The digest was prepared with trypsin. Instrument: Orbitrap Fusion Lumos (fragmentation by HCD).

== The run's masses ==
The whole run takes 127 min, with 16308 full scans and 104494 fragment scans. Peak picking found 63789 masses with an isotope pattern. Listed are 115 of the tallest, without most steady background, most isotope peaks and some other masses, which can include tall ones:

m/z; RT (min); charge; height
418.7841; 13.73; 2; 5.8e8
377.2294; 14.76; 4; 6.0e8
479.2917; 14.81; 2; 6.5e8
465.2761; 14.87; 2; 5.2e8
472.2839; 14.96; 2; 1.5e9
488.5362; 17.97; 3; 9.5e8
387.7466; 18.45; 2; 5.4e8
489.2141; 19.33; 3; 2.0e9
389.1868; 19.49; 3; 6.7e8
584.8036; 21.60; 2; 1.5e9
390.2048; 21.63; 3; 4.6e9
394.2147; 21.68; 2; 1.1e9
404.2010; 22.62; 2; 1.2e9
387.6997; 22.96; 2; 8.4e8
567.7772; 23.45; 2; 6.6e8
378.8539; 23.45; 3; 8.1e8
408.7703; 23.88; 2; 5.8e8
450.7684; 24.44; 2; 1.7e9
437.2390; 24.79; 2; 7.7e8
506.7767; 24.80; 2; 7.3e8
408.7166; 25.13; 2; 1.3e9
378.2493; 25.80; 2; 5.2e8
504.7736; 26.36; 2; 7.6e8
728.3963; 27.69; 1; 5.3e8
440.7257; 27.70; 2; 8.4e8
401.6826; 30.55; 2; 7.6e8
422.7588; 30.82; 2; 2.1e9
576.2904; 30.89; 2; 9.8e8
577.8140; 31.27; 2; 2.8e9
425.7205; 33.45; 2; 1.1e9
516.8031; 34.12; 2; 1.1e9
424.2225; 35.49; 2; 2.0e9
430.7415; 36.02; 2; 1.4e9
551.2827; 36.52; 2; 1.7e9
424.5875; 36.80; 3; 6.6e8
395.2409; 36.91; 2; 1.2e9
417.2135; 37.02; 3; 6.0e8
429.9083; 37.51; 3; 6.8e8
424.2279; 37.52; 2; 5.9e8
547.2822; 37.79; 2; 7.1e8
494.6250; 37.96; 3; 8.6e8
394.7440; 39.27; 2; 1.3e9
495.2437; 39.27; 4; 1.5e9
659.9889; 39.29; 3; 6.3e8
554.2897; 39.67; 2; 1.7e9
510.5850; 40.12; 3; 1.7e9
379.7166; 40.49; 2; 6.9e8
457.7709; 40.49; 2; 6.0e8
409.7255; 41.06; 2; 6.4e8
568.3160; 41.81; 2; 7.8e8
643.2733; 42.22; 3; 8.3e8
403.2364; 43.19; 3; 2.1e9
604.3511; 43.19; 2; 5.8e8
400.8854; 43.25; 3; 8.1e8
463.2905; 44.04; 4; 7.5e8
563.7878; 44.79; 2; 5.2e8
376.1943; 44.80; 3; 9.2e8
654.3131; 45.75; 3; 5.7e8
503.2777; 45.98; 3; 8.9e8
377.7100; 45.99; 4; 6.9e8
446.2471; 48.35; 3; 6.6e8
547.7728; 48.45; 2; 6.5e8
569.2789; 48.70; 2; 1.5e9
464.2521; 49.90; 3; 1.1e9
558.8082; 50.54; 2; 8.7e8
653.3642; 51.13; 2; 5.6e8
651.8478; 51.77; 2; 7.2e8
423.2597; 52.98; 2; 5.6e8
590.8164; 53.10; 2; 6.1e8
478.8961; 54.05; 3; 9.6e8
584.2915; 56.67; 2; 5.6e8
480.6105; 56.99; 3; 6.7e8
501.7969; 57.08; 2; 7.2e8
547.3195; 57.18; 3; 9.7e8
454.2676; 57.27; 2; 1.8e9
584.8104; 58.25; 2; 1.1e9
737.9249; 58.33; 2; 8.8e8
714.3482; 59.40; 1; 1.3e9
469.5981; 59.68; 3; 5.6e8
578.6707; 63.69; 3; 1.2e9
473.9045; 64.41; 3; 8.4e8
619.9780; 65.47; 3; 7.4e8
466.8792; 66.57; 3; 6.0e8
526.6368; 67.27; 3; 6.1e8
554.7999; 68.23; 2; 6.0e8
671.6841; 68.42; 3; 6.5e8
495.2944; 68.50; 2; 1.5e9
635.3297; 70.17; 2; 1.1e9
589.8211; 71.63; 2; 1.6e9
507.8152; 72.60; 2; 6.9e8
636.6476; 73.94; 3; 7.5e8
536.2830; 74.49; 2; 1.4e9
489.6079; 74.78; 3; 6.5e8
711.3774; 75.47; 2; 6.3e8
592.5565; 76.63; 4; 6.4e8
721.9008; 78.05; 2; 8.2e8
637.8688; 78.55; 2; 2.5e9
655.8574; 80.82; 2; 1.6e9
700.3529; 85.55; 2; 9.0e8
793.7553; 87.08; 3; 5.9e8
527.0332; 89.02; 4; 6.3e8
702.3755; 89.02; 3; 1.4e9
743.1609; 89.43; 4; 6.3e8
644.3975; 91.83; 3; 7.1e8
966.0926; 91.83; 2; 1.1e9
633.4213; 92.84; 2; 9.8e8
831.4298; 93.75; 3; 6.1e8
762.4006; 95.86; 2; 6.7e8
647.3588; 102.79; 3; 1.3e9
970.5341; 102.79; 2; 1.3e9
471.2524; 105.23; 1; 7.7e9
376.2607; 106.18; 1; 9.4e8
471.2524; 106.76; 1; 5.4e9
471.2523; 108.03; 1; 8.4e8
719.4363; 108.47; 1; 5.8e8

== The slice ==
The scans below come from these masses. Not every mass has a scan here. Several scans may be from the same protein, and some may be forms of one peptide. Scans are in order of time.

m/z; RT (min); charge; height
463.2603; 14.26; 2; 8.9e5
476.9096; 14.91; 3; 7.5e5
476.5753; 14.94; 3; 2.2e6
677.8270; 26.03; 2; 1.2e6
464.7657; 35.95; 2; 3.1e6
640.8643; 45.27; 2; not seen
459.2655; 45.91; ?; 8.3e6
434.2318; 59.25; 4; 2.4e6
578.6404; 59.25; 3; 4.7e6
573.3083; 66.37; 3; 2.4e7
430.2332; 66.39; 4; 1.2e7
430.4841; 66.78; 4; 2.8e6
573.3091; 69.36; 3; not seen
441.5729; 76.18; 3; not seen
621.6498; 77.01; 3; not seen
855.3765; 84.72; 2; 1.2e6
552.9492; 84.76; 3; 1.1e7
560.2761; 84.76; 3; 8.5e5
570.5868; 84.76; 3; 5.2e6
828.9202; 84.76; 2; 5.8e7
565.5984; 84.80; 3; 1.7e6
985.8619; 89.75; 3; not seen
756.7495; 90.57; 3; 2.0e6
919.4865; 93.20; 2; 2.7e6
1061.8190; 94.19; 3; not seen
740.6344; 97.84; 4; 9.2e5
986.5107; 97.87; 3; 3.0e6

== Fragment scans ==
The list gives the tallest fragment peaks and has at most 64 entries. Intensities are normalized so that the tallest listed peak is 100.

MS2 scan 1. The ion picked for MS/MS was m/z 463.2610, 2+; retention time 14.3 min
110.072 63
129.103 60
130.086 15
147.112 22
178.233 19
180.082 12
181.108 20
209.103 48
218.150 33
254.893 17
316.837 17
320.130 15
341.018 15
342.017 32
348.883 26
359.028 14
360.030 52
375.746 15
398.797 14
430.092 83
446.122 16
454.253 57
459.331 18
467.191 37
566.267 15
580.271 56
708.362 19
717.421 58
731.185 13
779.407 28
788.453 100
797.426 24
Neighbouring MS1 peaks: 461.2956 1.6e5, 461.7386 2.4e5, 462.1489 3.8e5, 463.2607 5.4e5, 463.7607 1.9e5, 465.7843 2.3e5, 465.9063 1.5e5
Peptide call: HAEELKAK, almost certain, 99%
Peaks accounted for:
110.072: imm. H
129.103: y1-H2O
130.086: y1-NH3
147.112: y1
181.108: a2
209.103: b2
218.150: y2
320.130: b3-H2O
454.253: parent-H2O²⁺
459.331: y4
467.191: b4
580.271: b5
708.362: b6
717.421: y6
779.407: b7
788.453: y7

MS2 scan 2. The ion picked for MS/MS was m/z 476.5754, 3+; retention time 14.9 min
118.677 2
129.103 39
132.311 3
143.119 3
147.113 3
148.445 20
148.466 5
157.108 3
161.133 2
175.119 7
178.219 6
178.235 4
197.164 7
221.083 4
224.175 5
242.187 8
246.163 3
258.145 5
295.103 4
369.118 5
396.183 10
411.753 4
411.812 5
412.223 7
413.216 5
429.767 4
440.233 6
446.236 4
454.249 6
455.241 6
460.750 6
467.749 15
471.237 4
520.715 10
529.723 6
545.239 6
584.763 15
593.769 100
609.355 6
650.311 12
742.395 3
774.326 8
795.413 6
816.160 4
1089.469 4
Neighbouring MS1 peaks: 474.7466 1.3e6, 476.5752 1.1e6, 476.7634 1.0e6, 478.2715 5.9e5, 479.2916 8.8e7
Peptide call: KLPGSTC[Carbamidomethyl]RDHEK, highly likely, 90%
Peaks accounted for:
129.103: y1-H2O
147.113: y1
224.175: b2-H2O
242.187: b2
258.145: y2-H2O
396.183: y10³⁺
413.216: y3
545.239: y9²⁺
584.763: y10-H2O²⁺
593.769: y10²⁺
650.311: y11²⁺
1089.469: y9

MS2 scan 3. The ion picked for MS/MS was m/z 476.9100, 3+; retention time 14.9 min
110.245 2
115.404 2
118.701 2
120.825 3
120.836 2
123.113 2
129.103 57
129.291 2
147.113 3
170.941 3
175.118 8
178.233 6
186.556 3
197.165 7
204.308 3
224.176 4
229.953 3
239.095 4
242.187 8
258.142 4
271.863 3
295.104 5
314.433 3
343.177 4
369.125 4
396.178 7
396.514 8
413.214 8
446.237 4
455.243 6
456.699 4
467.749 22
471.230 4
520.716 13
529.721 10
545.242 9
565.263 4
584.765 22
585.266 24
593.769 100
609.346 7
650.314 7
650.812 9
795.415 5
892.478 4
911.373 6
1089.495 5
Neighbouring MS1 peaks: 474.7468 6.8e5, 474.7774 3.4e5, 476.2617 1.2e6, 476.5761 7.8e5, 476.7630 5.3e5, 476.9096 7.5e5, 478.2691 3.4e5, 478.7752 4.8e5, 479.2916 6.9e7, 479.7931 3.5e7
Peptide call: KLPGSTC[Carbamidomethyl]RDHEK via the M+1 peak, highly likely, 90%
Peaks accounted for:
129.103: y1-H2O
147.113: y1
224.176: b2-H2O
242.187: b2
258.142: y2-H2O
396.178: y10³⁺
396.514: y10³⁺ isotope
413.214: y3
545.242: y9²⁺
584.765: y10-H2O²⁺
585.266: y10-H2O²⁺ isotope
593.769: y10²⁺
650.314: y11²⁺
650.812: y11²⁺ isotope
1089.495: y9

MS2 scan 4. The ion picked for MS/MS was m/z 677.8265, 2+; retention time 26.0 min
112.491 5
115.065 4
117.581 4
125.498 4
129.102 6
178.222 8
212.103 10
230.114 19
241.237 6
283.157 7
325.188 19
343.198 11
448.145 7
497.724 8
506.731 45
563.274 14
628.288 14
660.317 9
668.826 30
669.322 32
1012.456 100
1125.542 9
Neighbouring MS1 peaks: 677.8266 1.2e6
Peptide call: QTLPGTEPC[Carbamidomethyl]HSK, highly likely, 90%
Peaks accounted for:
129.102: y1-H2O
212.103: b2-H2O
230.114: b2
325.188: b3-H2O
343.198: b3
497.724: y9-H2O²⁺
506.731: y9²⁺
563.274: y10²⁺
628.288: y5
668.826: parent-H2O²⁺
669.322: parent-H2O²⁺ isotope
1012.456: y9
1125.542: y10

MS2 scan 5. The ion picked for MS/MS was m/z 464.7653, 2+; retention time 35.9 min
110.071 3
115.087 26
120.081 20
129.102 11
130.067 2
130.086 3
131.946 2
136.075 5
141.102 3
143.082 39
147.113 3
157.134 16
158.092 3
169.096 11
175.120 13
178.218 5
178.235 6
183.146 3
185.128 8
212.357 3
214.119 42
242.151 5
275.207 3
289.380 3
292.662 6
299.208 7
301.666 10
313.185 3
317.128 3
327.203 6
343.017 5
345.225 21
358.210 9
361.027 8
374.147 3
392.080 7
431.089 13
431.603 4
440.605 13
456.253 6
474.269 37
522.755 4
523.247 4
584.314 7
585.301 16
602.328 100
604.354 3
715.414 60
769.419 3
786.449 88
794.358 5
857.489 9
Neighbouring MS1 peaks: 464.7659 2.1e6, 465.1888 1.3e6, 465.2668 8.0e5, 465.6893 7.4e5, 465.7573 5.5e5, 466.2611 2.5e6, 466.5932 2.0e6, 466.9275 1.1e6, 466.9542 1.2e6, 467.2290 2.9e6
Peptide call: AAALQEGLR, almost certain, 99%
Peaks accounted for:
115.087: a2
143.082: b2
157.134: AL-CO internal
158.092: y1-NH3
175.120: y1
185.128: AL internal
214.119: b3
242.151: LQ internal
292.662: y5-H2O²⁺
299.208: a4
301.666: y5²⁺
313.185: ALQ internal
327.203: b4
345.225: y3
358.210: y6²⁺
456.253: parent-NH3²⁺
474.269: y4
585.301: y5-NH3
602.328: y5
715.414: y6
769.419: y7-NH3
786.449: y7
857.489: y8

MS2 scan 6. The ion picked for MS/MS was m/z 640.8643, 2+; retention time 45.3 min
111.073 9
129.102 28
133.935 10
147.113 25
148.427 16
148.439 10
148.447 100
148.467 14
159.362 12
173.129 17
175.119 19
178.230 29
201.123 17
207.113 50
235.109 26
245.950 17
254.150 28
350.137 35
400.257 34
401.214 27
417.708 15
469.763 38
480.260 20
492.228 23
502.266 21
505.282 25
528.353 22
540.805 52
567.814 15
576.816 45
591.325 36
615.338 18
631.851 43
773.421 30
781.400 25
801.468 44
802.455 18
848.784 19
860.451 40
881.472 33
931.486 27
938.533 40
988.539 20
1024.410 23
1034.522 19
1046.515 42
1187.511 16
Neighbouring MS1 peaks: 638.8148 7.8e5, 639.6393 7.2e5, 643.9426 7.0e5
Peptide call: VTAAHC[Carbamidomethyl]IKPGVK, almost certain, 99%
Peaks accounted for:
129.102: y1-H2O
147.113: y1
173.129: a2
201.123: b2
254.150: b3-H2O
400.257: y4
469.763: y8²⁺
480.260: b5
505.282: y9²⁺
528.353: y5
540.805: y10²⁺
567.814: b11²⁺
591.325: y11²⁺
631.851: parent-H2O²⁺
801.468: y7
881.472: b8
938.533: y8

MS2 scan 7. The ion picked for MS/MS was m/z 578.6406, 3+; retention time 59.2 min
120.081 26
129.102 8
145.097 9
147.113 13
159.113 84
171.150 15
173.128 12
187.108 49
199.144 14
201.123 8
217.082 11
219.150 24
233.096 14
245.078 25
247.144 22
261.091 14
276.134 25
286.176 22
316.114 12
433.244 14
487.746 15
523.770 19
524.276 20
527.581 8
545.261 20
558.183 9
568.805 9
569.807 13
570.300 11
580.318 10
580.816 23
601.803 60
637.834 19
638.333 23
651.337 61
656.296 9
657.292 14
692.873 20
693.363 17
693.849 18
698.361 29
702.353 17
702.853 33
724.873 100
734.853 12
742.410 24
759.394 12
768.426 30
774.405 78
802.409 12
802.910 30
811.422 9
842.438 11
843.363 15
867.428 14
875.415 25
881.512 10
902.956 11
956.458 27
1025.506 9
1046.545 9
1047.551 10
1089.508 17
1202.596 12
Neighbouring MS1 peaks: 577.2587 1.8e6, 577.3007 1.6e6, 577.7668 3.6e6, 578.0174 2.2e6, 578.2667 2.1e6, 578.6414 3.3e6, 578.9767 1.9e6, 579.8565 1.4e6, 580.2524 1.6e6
Peptide call: SVVFVIDVSGSM[Oxidation]HGRK, almost certain, 99%
Peaks accounted for:
120.081: imm. F
129.102: y1-H2O
147.113: y1
159.113: a2
171.150: VV-CO internal
187.108: b2
199.144: VV internal
219.150: VF-CO internal
247.144: VF internal
286.176: b3
433.244: b4
487.746: y9²⁺
545.261: y10²⁺
569.807: y11-CH4SO²⁺
601.803: y11²⁺
651.337: y12²⁺
692.873: y13-CH4SO²⁺
724.873: y13²⁺
742.410: b7-H2O
774.405: y14²⁺
811.422: y8-CH4SO
875.415: y8
1089.508: y10
1202.596: y11

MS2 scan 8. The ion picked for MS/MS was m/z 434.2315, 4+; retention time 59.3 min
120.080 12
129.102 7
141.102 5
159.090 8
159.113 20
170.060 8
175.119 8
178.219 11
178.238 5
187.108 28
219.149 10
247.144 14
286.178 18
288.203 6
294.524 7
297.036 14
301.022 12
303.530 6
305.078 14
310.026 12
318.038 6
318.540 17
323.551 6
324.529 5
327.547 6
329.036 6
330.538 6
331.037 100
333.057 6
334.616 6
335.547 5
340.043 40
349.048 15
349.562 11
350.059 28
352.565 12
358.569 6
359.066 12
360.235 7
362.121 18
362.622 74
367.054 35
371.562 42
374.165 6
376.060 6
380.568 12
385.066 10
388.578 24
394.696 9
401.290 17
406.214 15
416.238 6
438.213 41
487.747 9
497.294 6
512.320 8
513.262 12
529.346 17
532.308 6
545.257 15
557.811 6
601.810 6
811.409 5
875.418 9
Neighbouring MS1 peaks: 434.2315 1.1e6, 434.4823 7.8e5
The same neutral mass as scan 7, at another charge and at about the same time. The peaks in common include that scan's b2, b3, y8, y9²⁺, y10²⁺ and y11²⁺.
Peptide call: SVVFVIDVSGSM[Oxidation]HGRK, almost certain, 99%
Peaks accounted for:
120.080: imm. F
129.102: y1-H2O
159.113: a2
187.108: b2
286.178: b3
360.235: y3
394.696: y7²⁺
406.214: y8-CH4SO²⁺
438.213: y8²⁺
487.747: y9²⁺
497.294: y4
513.262: y10-CH4SO²⁺
532.308: b5
545.257: y10²⁺
601.810: y11²⁺
875.418: y8

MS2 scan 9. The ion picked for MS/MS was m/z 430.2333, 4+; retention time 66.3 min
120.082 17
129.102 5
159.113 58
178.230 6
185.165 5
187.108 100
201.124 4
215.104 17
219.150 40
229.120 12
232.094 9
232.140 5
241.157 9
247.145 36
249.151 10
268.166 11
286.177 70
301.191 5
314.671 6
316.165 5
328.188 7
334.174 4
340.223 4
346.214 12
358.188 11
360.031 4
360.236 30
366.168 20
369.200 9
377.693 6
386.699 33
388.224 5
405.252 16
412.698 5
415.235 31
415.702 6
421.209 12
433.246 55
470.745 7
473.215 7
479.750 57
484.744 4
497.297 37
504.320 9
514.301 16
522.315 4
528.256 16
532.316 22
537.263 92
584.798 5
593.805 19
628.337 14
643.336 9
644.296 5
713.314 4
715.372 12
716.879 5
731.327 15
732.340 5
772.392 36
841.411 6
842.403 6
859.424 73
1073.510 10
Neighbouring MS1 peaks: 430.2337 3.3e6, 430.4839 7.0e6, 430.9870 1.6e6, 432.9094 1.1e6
Relative to scan 8, this peptide measures about 15.99 Da lighter. The peaks in common include scan 8's b2, b3, b5, y3 and y4. Shifted by that mass, divided by the ion's charge: scan 8's y7²⁺ to 386.699, y8 to 859.424, y9²⁺ to 479.750, y10²⁺ to 537.263, y11²⁺ to 593.805.
Peptide call: SVVFVIDVSGSMHGRK, almost certain, 99%
Peaks accounted for:
120.082: imm. F
129.102: y1-H2O
159.113: a2
187.108: b2
201.124: ID-CO internal
215.104: DV internal
219.150: VF-CO internal
229.120: ID internal
232.094: SGS internal
247.145: VF internal
249.151: y4²⁺
268.166: b3-H2O
286.177: b3
314.671: y5²⁺
328.188: VID internal
346.214: VVF internal
358.188: y6²⁺
360.236: y3
377.693: y7-H2O²⁺
386.699: y7²⁺
405.252: a4
415.235: b4-H2O
421.209: y8-H2O²⁺
433.246: b4
470.745: y9-H2O²⁺
479.750: y9²⁺
497.297: y4
504.320: a5
514.301: b5-H2O
528.256: y10-H2O²⁺
532.316: b5
537.263: y10²⁺
584.798: y11-H2O²⁺
593.805: y11²⁺
628.337: y5
643.336: y12²⁺
715.372: y6
716.879: y13²⁺
772.392: y7
841.411: y8-H2O
842.403: y8-NH3
859.424: y8
1073.510: y10

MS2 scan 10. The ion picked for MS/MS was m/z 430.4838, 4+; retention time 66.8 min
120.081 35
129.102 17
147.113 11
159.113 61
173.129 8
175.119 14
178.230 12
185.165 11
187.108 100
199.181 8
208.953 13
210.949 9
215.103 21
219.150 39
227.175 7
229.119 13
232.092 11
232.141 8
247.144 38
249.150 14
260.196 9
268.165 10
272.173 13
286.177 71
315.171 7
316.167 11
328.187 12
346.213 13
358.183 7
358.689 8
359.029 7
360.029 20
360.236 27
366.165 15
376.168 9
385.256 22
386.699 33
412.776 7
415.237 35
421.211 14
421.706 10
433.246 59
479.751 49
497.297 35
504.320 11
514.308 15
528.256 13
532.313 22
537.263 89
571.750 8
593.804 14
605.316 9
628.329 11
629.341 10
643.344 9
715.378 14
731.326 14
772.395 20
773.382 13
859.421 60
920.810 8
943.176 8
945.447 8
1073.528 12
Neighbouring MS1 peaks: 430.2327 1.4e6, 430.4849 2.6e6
Peptide call: SVVFVIDVSGSMHGRK via the M+1 peak, almost certain, 99%
Peaks accounted for:
120.081: imm. F
129.102: y1-H2O
147.113: y1
159.113: a2
187.108: b2
215.103: DV internal
219.150: VF-CO internal
229.119: ID internal
232.092: SGS internal
247.144: VF internal
249.150: y4²⁺
268.165: b3-H2O
286.177: b3
328.187: VID internal
346.213: VVF internal
358.183: y6²⁺
360.236: y3
386.699: y7²⁺
415.237: b4-H2O
421.211: y8-H2O²⁺
421.706: y8-NH3²⁺
433.246: b4
479.751: y9²⁺
497.297: y4
504.320: a5
514.308: b5-H2O
528.256: y10-H2O²⁺
532.313: b5
537.263: y10²⁺
593.804: y11²⁺
628.329: y5
643.344: y12²⁺
715.378: y6
772.395: y7
859.421: y8
1073.528: y10

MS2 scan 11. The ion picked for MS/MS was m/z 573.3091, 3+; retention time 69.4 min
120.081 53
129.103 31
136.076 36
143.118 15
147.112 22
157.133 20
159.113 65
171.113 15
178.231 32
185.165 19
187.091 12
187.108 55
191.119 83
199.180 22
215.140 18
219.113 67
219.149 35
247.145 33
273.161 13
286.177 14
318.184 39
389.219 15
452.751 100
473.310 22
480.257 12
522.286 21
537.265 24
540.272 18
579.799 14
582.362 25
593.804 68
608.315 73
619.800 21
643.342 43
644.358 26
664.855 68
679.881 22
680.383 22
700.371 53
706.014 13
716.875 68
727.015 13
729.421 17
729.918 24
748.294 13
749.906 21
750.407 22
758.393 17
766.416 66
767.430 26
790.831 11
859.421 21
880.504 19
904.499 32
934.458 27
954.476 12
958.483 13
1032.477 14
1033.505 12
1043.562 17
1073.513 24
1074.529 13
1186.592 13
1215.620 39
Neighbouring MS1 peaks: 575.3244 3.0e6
Same neutral mass as scan 9, at another charge, but 3 min later. The peaks in common include scan 9's b2, b3, y8, y10, y10²⁺, y11²⁺, y12²⁺ and y13²⁺.
Peptide call: SVVFVIDVSGSMHGRK, almost certain, 99%
Peaks accounted for:
120.081: imm. F
129.103: y1-H2O
147.112: y1
159.113: a2
187.108: b2
286.177: b3
537.265: y10²⁺
593.804: y11²⁺
643.342: y12²⁺
716.875: y13²⁺
766.416: y14²⁺
859.421: y8
958.483: y9
1073.513: y10
1186.592: y11

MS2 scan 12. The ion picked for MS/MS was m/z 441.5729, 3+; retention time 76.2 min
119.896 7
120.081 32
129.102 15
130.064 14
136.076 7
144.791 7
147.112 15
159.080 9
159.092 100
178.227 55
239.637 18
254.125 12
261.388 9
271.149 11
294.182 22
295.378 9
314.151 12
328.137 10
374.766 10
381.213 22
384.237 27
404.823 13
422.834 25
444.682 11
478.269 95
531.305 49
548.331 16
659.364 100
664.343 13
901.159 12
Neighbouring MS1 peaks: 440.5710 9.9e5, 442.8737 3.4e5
Peptide call: NRIFQWPSFK, almost certain, 99%
Peaks accounted for:
120.081: imm. F
129.102: y1-H2O
147.112: y1
159.092: imm. W
239.637: y4²⁺
254.125: b2-NH3
271.149: b2
294.182: y2
381.213: y3
384.237: b3
478.269: y4
531.305: b4
659.364: b5
664.343: y5

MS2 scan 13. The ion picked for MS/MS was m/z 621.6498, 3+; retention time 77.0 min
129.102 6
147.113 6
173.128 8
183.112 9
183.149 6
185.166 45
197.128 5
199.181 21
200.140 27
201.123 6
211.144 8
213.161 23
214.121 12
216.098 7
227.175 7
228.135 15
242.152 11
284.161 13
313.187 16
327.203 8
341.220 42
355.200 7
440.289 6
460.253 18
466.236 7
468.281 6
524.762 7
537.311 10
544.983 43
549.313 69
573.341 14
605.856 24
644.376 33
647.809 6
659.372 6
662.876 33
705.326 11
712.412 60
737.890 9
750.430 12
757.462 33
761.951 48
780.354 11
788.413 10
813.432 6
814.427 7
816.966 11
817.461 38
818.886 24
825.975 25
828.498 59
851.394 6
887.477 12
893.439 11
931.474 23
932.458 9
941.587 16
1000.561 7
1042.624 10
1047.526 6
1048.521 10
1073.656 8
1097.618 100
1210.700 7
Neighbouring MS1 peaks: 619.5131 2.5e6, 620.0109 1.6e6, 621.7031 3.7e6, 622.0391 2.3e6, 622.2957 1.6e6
Peptide call: LINIDFTDPEESRWK, almost certain, 99%
Peaks accounted for:
129.102: y1-H2O
147.113: y1
199.181: a2
227.175: b2
341.220: b3
466.236: y7²⁺
647.809: y10²⁺
705.326: y11²⁺
817.461: b7
818.886: y13²⁺
931.474: y7
932.458: b8
Probable second peptide in the scan: LSTIALALGVER, 2+, precursor 621.88. Ions: b2 201.123, y4 460.253, y5 573.341, y6 644.376, y7 757.462, y8 828.498, y9 941.587, y10 1042.624

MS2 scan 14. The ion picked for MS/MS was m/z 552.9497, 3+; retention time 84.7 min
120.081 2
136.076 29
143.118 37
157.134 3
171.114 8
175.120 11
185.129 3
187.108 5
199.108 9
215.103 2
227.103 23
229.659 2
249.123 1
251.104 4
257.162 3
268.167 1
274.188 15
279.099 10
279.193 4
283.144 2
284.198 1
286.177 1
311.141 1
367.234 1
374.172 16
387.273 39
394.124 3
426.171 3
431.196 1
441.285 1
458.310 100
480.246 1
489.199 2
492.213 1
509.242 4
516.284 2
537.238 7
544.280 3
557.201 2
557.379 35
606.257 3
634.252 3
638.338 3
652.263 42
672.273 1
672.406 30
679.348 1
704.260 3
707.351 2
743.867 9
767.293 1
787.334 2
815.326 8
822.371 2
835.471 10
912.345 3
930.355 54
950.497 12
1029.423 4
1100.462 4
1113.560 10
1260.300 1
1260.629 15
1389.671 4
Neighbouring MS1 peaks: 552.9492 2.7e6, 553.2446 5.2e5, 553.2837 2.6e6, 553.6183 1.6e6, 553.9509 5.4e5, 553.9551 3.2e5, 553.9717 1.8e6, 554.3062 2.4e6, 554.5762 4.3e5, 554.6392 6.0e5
Peptide call: GIPEFYDYDVALVR, almost certain, 99%
Peaks accounted for:
120.081: imm. F
136.076: imm. Y
143.118: a2
157.134: AL-CO internal
171.114: b2
175.120: y1
185.129: AL internal
187.108: DV-CO internal
199.108: PE-CO internal
215.103: DV internal
227.103: PE internal
229.659: y4²⁺
251.104: YD-CO internal
257.162: y2-NH3
268.167: b3
274.188: y2
279.099: YD internal
279.193: y5²⁺
283.144: FY-CO internal
284.198: VAL internal
311.141: FY internal
374.172: PEF internal
387.273: y3
394.124: DYD internal
426.171: FYD internal
441.285: y4-NH3
458.310: y4
516.284: a5
537.238: PEFY internal
544.280: b5
557.379: y5
652.263: PEFYD internal
672.406: y6
743.867: y12²⁺
815.326: PEFYDY internal
822.371: b7
835.471: y7
950.497: y8
1100.462: b9
1113.560: y9
1260.629: y10
1389.671: y11

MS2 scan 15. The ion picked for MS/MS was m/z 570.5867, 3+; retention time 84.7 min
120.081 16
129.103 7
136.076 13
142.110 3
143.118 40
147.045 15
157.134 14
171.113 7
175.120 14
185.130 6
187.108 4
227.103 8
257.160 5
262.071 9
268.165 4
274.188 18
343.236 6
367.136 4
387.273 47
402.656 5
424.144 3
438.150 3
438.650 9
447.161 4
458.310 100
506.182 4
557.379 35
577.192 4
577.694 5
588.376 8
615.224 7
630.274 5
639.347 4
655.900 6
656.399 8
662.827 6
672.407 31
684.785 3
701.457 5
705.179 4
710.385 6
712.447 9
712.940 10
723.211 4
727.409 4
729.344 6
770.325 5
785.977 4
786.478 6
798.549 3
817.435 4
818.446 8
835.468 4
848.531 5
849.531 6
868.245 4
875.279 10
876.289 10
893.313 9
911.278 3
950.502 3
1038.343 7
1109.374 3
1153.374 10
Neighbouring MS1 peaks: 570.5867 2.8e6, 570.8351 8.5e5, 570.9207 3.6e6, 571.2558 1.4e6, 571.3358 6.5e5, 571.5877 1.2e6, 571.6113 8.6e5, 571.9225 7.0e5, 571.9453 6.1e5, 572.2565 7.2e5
Relative to scan 14, the neutral mass is about 52.91 Da heavier. The peaks in common include that scan's y1, y2, y3, y4, y5, y6, y7 and y8. Shifted by that mass, divided by the ion's charge: that scan's b7 to 875.279, b9 to 1153.374, y12²⁺ to 770.325.
Peptide call: GIPEFYDYDVALVR, carrying an iron(III) ion in place of three protons (+52.911 Da) at an undetermined site, highly likely, 90%
Peaks accounted for:
120.081: imm. F
136.076: imm. Y
143.118: a2
157.134: AL-CO internal
171.113: b2
175.120: y1
185.130: AL internal
257.160: y2-NH3
268.165: b3
274.188: y2
387.273: y3
458.310: y4
557.379: y5
672.407: y6
705.179: PE[Cation:Fe]FYD internal
770.325: y12²⁺
818.446: y7-NH3
835.468: y7
868.245: PE[Cation:Fe]FYDY internal
875.279: b7
876.289: b7 isotope
950.502: y8
1038.343: b8
1153.374: b9

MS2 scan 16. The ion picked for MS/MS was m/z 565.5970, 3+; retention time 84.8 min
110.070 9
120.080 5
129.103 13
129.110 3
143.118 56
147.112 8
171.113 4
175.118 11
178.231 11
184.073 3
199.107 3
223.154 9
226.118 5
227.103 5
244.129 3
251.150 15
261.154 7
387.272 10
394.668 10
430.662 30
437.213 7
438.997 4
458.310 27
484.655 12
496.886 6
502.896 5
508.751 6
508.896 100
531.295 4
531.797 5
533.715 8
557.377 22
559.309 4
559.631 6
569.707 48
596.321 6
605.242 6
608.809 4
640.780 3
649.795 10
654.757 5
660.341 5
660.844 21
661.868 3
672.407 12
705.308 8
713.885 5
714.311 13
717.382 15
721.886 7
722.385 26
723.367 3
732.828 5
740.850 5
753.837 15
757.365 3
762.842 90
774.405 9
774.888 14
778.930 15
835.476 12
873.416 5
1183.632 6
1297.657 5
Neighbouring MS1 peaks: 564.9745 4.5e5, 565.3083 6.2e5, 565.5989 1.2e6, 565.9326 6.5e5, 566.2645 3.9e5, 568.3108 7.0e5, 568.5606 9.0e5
Compared with scan 14, the neutral mass is about 37.94 Da heavier. Recurring here: that scan's b2, y1, y3, y4, y5, y6 and y7. Moved by the same mass, divided by the ion's charge: scan 14's y12²⁺ to 762.842.
Peptide call: GIPEFYDYDVALVR + a calcium ion in place of two protons (+37.947 Da) (site open), highly likely, 90%
Peaks accounted for:
120.080: imm. F
143.118: a2
171.113: b2
175.118: y1
387.272: y3
458.310: y4
508.896: y12³⁺
557.377: y5
640.780: y10-H2O²⁺
649.795: y10²⁺
672.407: y6
705.308: y11-H2O²⁺
714.311: y11²⁺
753.837: y12-H2O²⁺
762.842: y12²⁺
835.476: y7

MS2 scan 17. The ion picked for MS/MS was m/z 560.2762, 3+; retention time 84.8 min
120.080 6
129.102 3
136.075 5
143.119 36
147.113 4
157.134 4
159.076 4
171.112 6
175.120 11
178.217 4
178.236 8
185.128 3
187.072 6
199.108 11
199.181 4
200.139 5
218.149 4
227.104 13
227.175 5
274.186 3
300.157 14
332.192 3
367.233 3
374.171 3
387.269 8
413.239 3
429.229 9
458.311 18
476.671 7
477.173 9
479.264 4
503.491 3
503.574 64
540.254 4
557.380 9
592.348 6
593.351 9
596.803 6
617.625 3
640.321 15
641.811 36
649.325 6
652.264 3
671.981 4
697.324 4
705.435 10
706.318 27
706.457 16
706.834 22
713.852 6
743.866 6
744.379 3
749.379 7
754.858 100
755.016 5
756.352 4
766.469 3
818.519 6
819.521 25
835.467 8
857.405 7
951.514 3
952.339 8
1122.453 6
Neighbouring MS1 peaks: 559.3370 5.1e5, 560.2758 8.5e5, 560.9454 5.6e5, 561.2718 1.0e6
Against scan 14, the neutral mass is about 21.98 Da heavier. Recurring here: scan 14's b2, y1, y2, y3, y4 and y5. Shifted by that mass, divided by the ion's charge: scan 14's b9 to 1122.453, y12²⁺ to 754.858.
Peptide call: GIPEFYDYDVALVR with a sodium ion in place of a proton (+21.982 Da); the site is not settled, highly likely, 90%
Peaks accounted for:
120.080: imm. F
136.075: imm. Y
143.119: a2
157.134: AL-CO internal
171.112: b2
175.120: y1
185.128: AL internal
199.108: PE-CO internal
227.104: PE internal
274.186: y2
374.171: PEF internal
387.269: y3
429.229: y7²⁺
458.311: y4
503.574: y12³⁺
557.380: y5
641.811: y10²⁺
652.264: PEFYD internal
697.324: y11-H2O²⁺
706.318: y11²⁺
754.858: y12²⁺
1122.453: b9

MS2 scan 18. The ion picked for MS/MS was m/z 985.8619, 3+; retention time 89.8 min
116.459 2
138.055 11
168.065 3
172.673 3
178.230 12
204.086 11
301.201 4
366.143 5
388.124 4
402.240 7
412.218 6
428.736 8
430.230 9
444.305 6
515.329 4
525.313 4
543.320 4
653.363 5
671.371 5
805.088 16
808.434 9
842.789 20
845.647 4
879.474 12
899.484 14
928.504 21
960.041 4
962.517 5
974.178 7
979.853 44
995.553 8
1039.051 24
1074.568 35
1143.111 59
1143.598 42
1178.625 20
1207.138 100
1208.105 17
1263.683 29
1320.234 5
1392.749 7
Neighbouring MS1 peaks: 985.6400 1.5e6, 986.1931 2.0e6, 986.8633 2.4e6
Peptide call: ATSGLLGAHASAITAYALSLTEAPEDLRR, highly likely, 90%
Peaks accounted for:
402.240: a5
412.218: b5-H2O
428.736: y7²⁺
430.230: b5
444.305: y3
525.313: b6-H2O
543.320: b6
653.363: b8-H2O
671.371: b8
808.434: b9
879.474: b10
899.484: y26³⁺
928.504: y27³⁺
960.041: y17²⁺
979.853: parent-H2O³⁺
995.553: y18²⁺
1039.051: y19²⁺
1074.568: y20²⁺
1143.111: y21²⁺
1178.625: y22²⁺
1207.138: y23²⁺
1263.683: y24²⁺
1320.234: y25²⁺

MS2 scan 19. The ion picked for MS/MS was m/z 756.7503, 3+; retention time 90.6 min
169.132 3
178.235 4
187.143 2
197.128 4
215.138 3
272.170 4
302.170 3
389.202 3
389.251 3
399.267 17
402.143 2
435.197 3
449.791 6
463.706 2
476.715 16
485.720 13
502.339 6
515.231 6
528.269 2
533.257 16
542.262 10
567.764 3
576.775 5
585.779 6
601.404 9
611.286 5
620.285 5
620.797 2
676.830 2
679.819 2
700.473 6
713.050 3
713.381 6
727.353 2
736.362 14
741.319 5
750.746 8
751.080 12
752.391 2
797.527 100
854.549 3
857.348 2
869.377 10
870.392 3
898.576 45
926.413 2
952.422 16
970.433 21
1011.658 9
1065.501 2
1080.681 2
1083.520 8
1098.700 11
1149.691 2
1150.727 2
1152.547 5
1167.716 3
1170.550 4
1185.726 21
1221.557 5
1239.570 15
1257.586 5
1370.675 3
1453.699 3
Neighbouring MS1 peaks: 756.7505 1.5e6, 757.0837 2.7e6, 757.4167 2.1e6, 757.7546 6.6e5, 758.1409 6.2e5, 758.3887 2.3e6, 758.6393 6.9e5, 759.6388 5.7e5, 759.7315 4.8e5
Peptide call: IPSGC[Carbamidomethyl]PEQTLSSLTPVVILTR, highly likely, 95%
Peaks accounted for:
169.132: PV-CO internal
187.143: TL-CO internal
197.128: PV internal
215.138: TL internal
302.170: TLS internal
389.202: TLSS internal
389.251: y3
399.267: y7²⁺
402.143: PSGC[Carbamidomethyl] internal
449.791: y8²⁺
502.339: y4
515.231: b5
601.404: y5
700.473: y6
741.319: b7
750.746: parent-H2O³⁺
751.080: parent-NH3³⁺
797.527: y7
869.377: b8
898.576: y8
952.422: b9-H2O
970.433: b9
1011.658: y9
1065.501: b10-H2O
1080.681: y10-H2O
1083.520: b10
1098.700: y10
1152.547: b11-H2O
1167.716: y11-H2O
1170.550: b11
1185.726: y11
1239.570: b12-H2O
1257.586: b12
1370.675: b13
1453.699: b14-H2O

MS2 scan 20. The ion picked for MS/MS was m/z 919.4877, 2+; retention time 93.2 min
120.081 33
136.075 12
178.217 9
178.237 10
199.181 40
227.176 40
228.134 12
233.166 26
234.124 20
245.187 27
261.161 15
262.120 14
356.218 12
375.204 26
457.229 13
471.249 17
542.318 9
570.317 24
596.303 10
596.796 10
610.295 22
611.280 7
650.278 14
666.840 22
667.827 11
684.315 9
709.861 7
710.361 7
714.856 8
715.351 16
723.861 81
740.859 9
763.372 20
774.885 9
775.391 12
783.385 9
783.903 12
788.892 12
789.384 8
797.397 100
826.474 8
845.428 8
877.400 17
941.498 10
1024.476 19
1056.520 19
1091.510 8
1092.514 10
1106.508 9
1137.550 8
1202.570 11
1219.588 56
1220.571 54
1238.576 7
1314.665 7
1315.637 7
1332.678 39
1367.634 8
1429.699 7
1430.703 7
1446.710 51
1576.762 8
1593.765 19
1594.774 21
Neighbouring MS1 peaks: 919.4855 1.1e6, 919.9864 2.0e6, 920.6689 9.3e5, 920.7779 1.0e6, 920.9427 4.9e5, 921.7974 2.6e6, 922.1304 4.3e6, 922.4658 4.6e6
Peptide call: ILEDVKQDDYLNFIL, almost certain, 99%
Peaks accounted for:
120.081: imm. F
136.075: imm. Y
199.181: a2
227.176: b2
228.134: LN internal
233.166: FI-CO internal
234.124: NF-CO internal
245.187: y2
261.161: FI internal
262.120: NF internal
356.218: b3
375.204: LNF internal
457.229: LEDV internal
471.249: b4
542.318: a5
570.317: b5
610.295: b10²⁺
666.840: b11²⁺
714.856: b12-H2O²⁺
715.351: b12-NH3²⁺
723.861: b12²⁺
788.892: b13-NH3²⁺
797.397: b13²⁺
826.474: b7
845.428: b14-NH3²⁺
941.498: b8
1056.520: b9
1202.570: b10-NH3
1219.588: b10
1314.665: b11-H2O
1315.637: b11-NH3
1332.678: b11
1429.699: b12-NH3
1430.703: b12-NH3 isotope
1446.710: b12
1576.762: b13-NH3
1593.765: b13
1594.774: y13-NH3

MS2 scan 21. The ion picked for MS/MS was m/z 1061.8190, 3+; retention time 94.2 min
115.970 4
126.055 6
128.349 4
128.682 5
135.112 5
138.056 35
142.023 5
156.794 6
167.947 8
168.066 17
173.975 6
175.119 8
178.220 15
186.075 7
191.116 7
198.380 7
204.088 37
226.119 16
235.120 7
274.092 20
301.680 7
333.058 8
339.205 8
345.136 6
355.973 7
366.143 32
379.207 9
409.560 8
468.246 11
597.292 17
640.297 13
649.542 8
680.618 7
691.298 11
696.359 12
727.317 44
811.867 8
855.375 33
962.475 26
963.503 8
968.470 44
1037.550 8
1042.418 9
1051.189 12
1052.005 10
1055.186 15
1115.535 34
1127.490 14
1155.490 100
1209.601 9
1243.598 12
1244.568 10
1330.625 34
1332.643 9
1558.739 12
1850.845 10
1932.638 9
Peptide call: YC[Carbamidomethyl]GFREDNIPQLEEVSQFLQSC[Carbamidomethyl]TGFR via the M+3 peak, about even, 50% / YC[Carbamidomethyl]GFREDNIPQ[Deamidated]LEEVSQFLQSC[Carbamidomethyl]TGFR via the M+2 peak, about even, 40%
Peaks accounted for, taking the likeliest candidate:
175.119: y1
226.119: PQ internal
339.205: IPQ internal
379.207: y3
468.246: PQLE internal
597.292: PQLEE internal
640.297: y5
696.359: PQLEEV internal
727.317: y6
811.867: b13²⁺
855.375: y7
968.470: y8
1042.418: b8
1115.535: y9
1127.490: a9
1155.490: b9
1243.598: y10
1330.625: y11
1558.739: y13
1850.845: b15

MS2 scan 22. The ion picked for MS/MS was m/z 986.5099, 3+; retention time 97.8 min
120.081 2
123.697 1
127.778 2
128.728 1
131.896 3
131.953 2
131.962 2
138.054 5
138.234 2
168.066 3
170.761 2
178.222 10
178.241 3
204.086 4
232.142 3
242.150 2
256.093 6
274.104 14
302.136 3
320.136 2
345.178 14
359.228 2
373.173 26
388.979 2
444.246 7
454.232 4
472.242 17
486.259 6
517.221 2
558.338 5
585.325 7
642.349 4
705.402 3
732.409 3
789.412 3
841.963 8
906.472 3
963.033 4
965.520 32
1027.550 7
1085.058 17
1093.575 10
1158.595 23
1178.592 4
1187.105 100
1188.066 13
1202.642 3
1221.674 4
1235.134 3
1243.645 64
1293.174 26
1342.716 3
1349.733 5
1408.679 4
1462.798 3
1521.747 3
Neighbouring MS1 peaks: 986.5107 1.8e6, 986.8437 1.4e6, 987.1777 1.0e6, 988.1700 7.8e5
Peptide call: ASDVVLGFDELEGYLQKQPYFGAVVGR, almost certain, 99%
Peaks accounted for:
120.081: imm. F
232.142: y2
242.150: LQ internal
256.093: b3-H2O
274.104: b3
302.136: SDV internal
345.178: a4
373.173: b4
444.246: a5
454.232: b5-H2O
472.242: b5
558.338: y6
585.325: b6
642.349: b7
705.402: y7
789.412: b8
841.963: y15²⁺
906.472: y16²⁺
963.033: y17²⁺
965.520: y9
1027.550: y18²⁺
1085.058: y19²⁺
1093.575: y10
1158.595: y20²⁺
1178.592: y21-NH3²⁺
1187.105: y21²⁺
1221.674: y11
1235.134: y22-NH3²⁺
1243.645: y22²⁺
1293.174: y23²⁺
1342.716: y24²⁺
1349.733: y12
1462.798: y13

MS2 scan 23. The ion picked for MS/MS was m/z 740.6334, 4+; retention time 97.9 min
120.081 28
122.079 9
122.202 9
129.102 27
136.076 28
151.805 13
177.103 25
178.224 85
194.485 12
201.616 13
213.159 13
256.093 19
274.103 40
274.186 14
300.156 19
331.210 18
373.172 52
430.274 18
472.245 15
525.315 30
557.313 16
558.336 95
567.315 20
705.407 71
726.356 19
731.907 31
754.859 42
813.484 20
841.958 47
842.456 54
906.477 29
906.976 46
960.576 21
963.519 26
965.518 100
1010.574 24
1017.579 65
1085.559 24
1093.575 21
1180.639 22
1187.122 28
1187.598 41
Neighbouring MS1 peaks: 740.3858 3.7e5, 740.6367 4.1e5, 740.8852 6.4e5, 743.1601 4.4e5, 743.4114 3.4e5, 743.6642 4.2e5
Peptide call: ASDVVLGFDELEGYLQKQPYFGAVVGR via the M+2 peak, more likely than not, 80% / ASDVVLGFDELEGYLQ[Deamidated]KQPYFGAVVGR via the M+1 peak, less likely, 5%
Peaks accounted for, taking the likeliest candidate:
120.081: imm. F
136.076: imm. Y
213.159: VL internal
256.093: b3-H2O
274.103: b3
300.156: LEG internal
331.210: y3
373.172: b4
430.274: y4
472.245: b5
558.336: y6
567.315: b6-H2O
705.407: y7
731.907: y13²⁺
841.958: y15²⁺
842.456: y15²⁺ isotope
906.477: y16²⁺
906.976: y16²⁺ isotope
965.518: y9
1093.575: y10

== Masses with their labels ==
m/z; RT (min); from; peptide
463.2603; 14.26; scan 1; HAEELKAK
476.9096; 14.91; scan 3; KLPGSTC[Carbamidomethyl]RDHEK via the M+1 peak
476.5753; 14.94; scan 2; KLPGSTC[Carbamidomethyl]RDHEK
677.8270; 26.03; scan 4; QTLPGTEPC[Carbamidomethyl]HSK
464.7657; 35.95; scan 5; AAALQEGLR
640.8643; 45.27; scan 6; VTAAHC[Carbamidomethyl]IKPGVK
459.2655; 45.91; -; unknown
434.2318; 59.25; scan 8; SVVFVIDVSGSM[Oxidation]HGRK
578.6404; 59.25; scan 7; SVVFVIDVSGSM[Oxidation]HGRK
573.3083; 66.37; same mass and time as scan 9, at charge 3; SVVFVIDVSGSMHGRK
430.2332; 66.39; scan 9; SVVFVIDVSGSMHGRK
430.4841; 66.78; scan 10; SVVFVIDVSGSMHGRK via the M+1 peak
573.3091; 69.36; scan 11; SVVFVIDVSGSMHGRK
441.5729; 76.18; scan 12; NRIFQWPSFK
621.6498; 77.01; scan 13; LINIDFTDPEESRWK
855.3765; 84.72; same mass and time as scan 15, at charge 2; GIPEFYDYDVALVR + an iron(III) ion in place of three protons (+52.911 Da) (site open)
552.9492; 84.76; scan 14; GIPEFYDYDVALVR
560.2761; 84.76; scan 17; GIPEFYDYDVALVR with a sodium ion in place of a proton (+21.982 Da); the site is not settled
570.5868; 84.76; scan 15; GIPEFYDYDVALVR plus an iron(III) ion in place of three protons (+52.911 Da), site not determined
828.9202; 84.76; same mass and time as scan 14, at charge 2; GIPEFYDYDVALVR
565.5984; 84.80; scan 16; GIPEFYDYDVALVR with a calcium ion in place of two protons (+37.947 Da); the site is not settled
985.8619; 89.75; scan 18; ATSGLLGAHASAITAYALSLTEAPEDLRR
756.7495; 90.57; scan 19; IPSGC[Carbamidomethyl]PEQTLSSLTPVVILTR
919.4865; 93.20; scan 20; ILEDVKQDDYLNFIL
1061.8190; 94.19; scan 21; YC[Carbamidomethyl]GFREDNIPQLEEVSQFLQSC[Carbamidomethyl]TGFR via the M+3 peak (uncertain)
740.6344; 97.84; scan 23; ASDVVLGFDELEGYLQKQPYFGAVVGR via the M+2 peak (uncertain)
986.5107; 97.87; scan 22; ASDVVLGFDELEGYLQKQPYFGAVVGR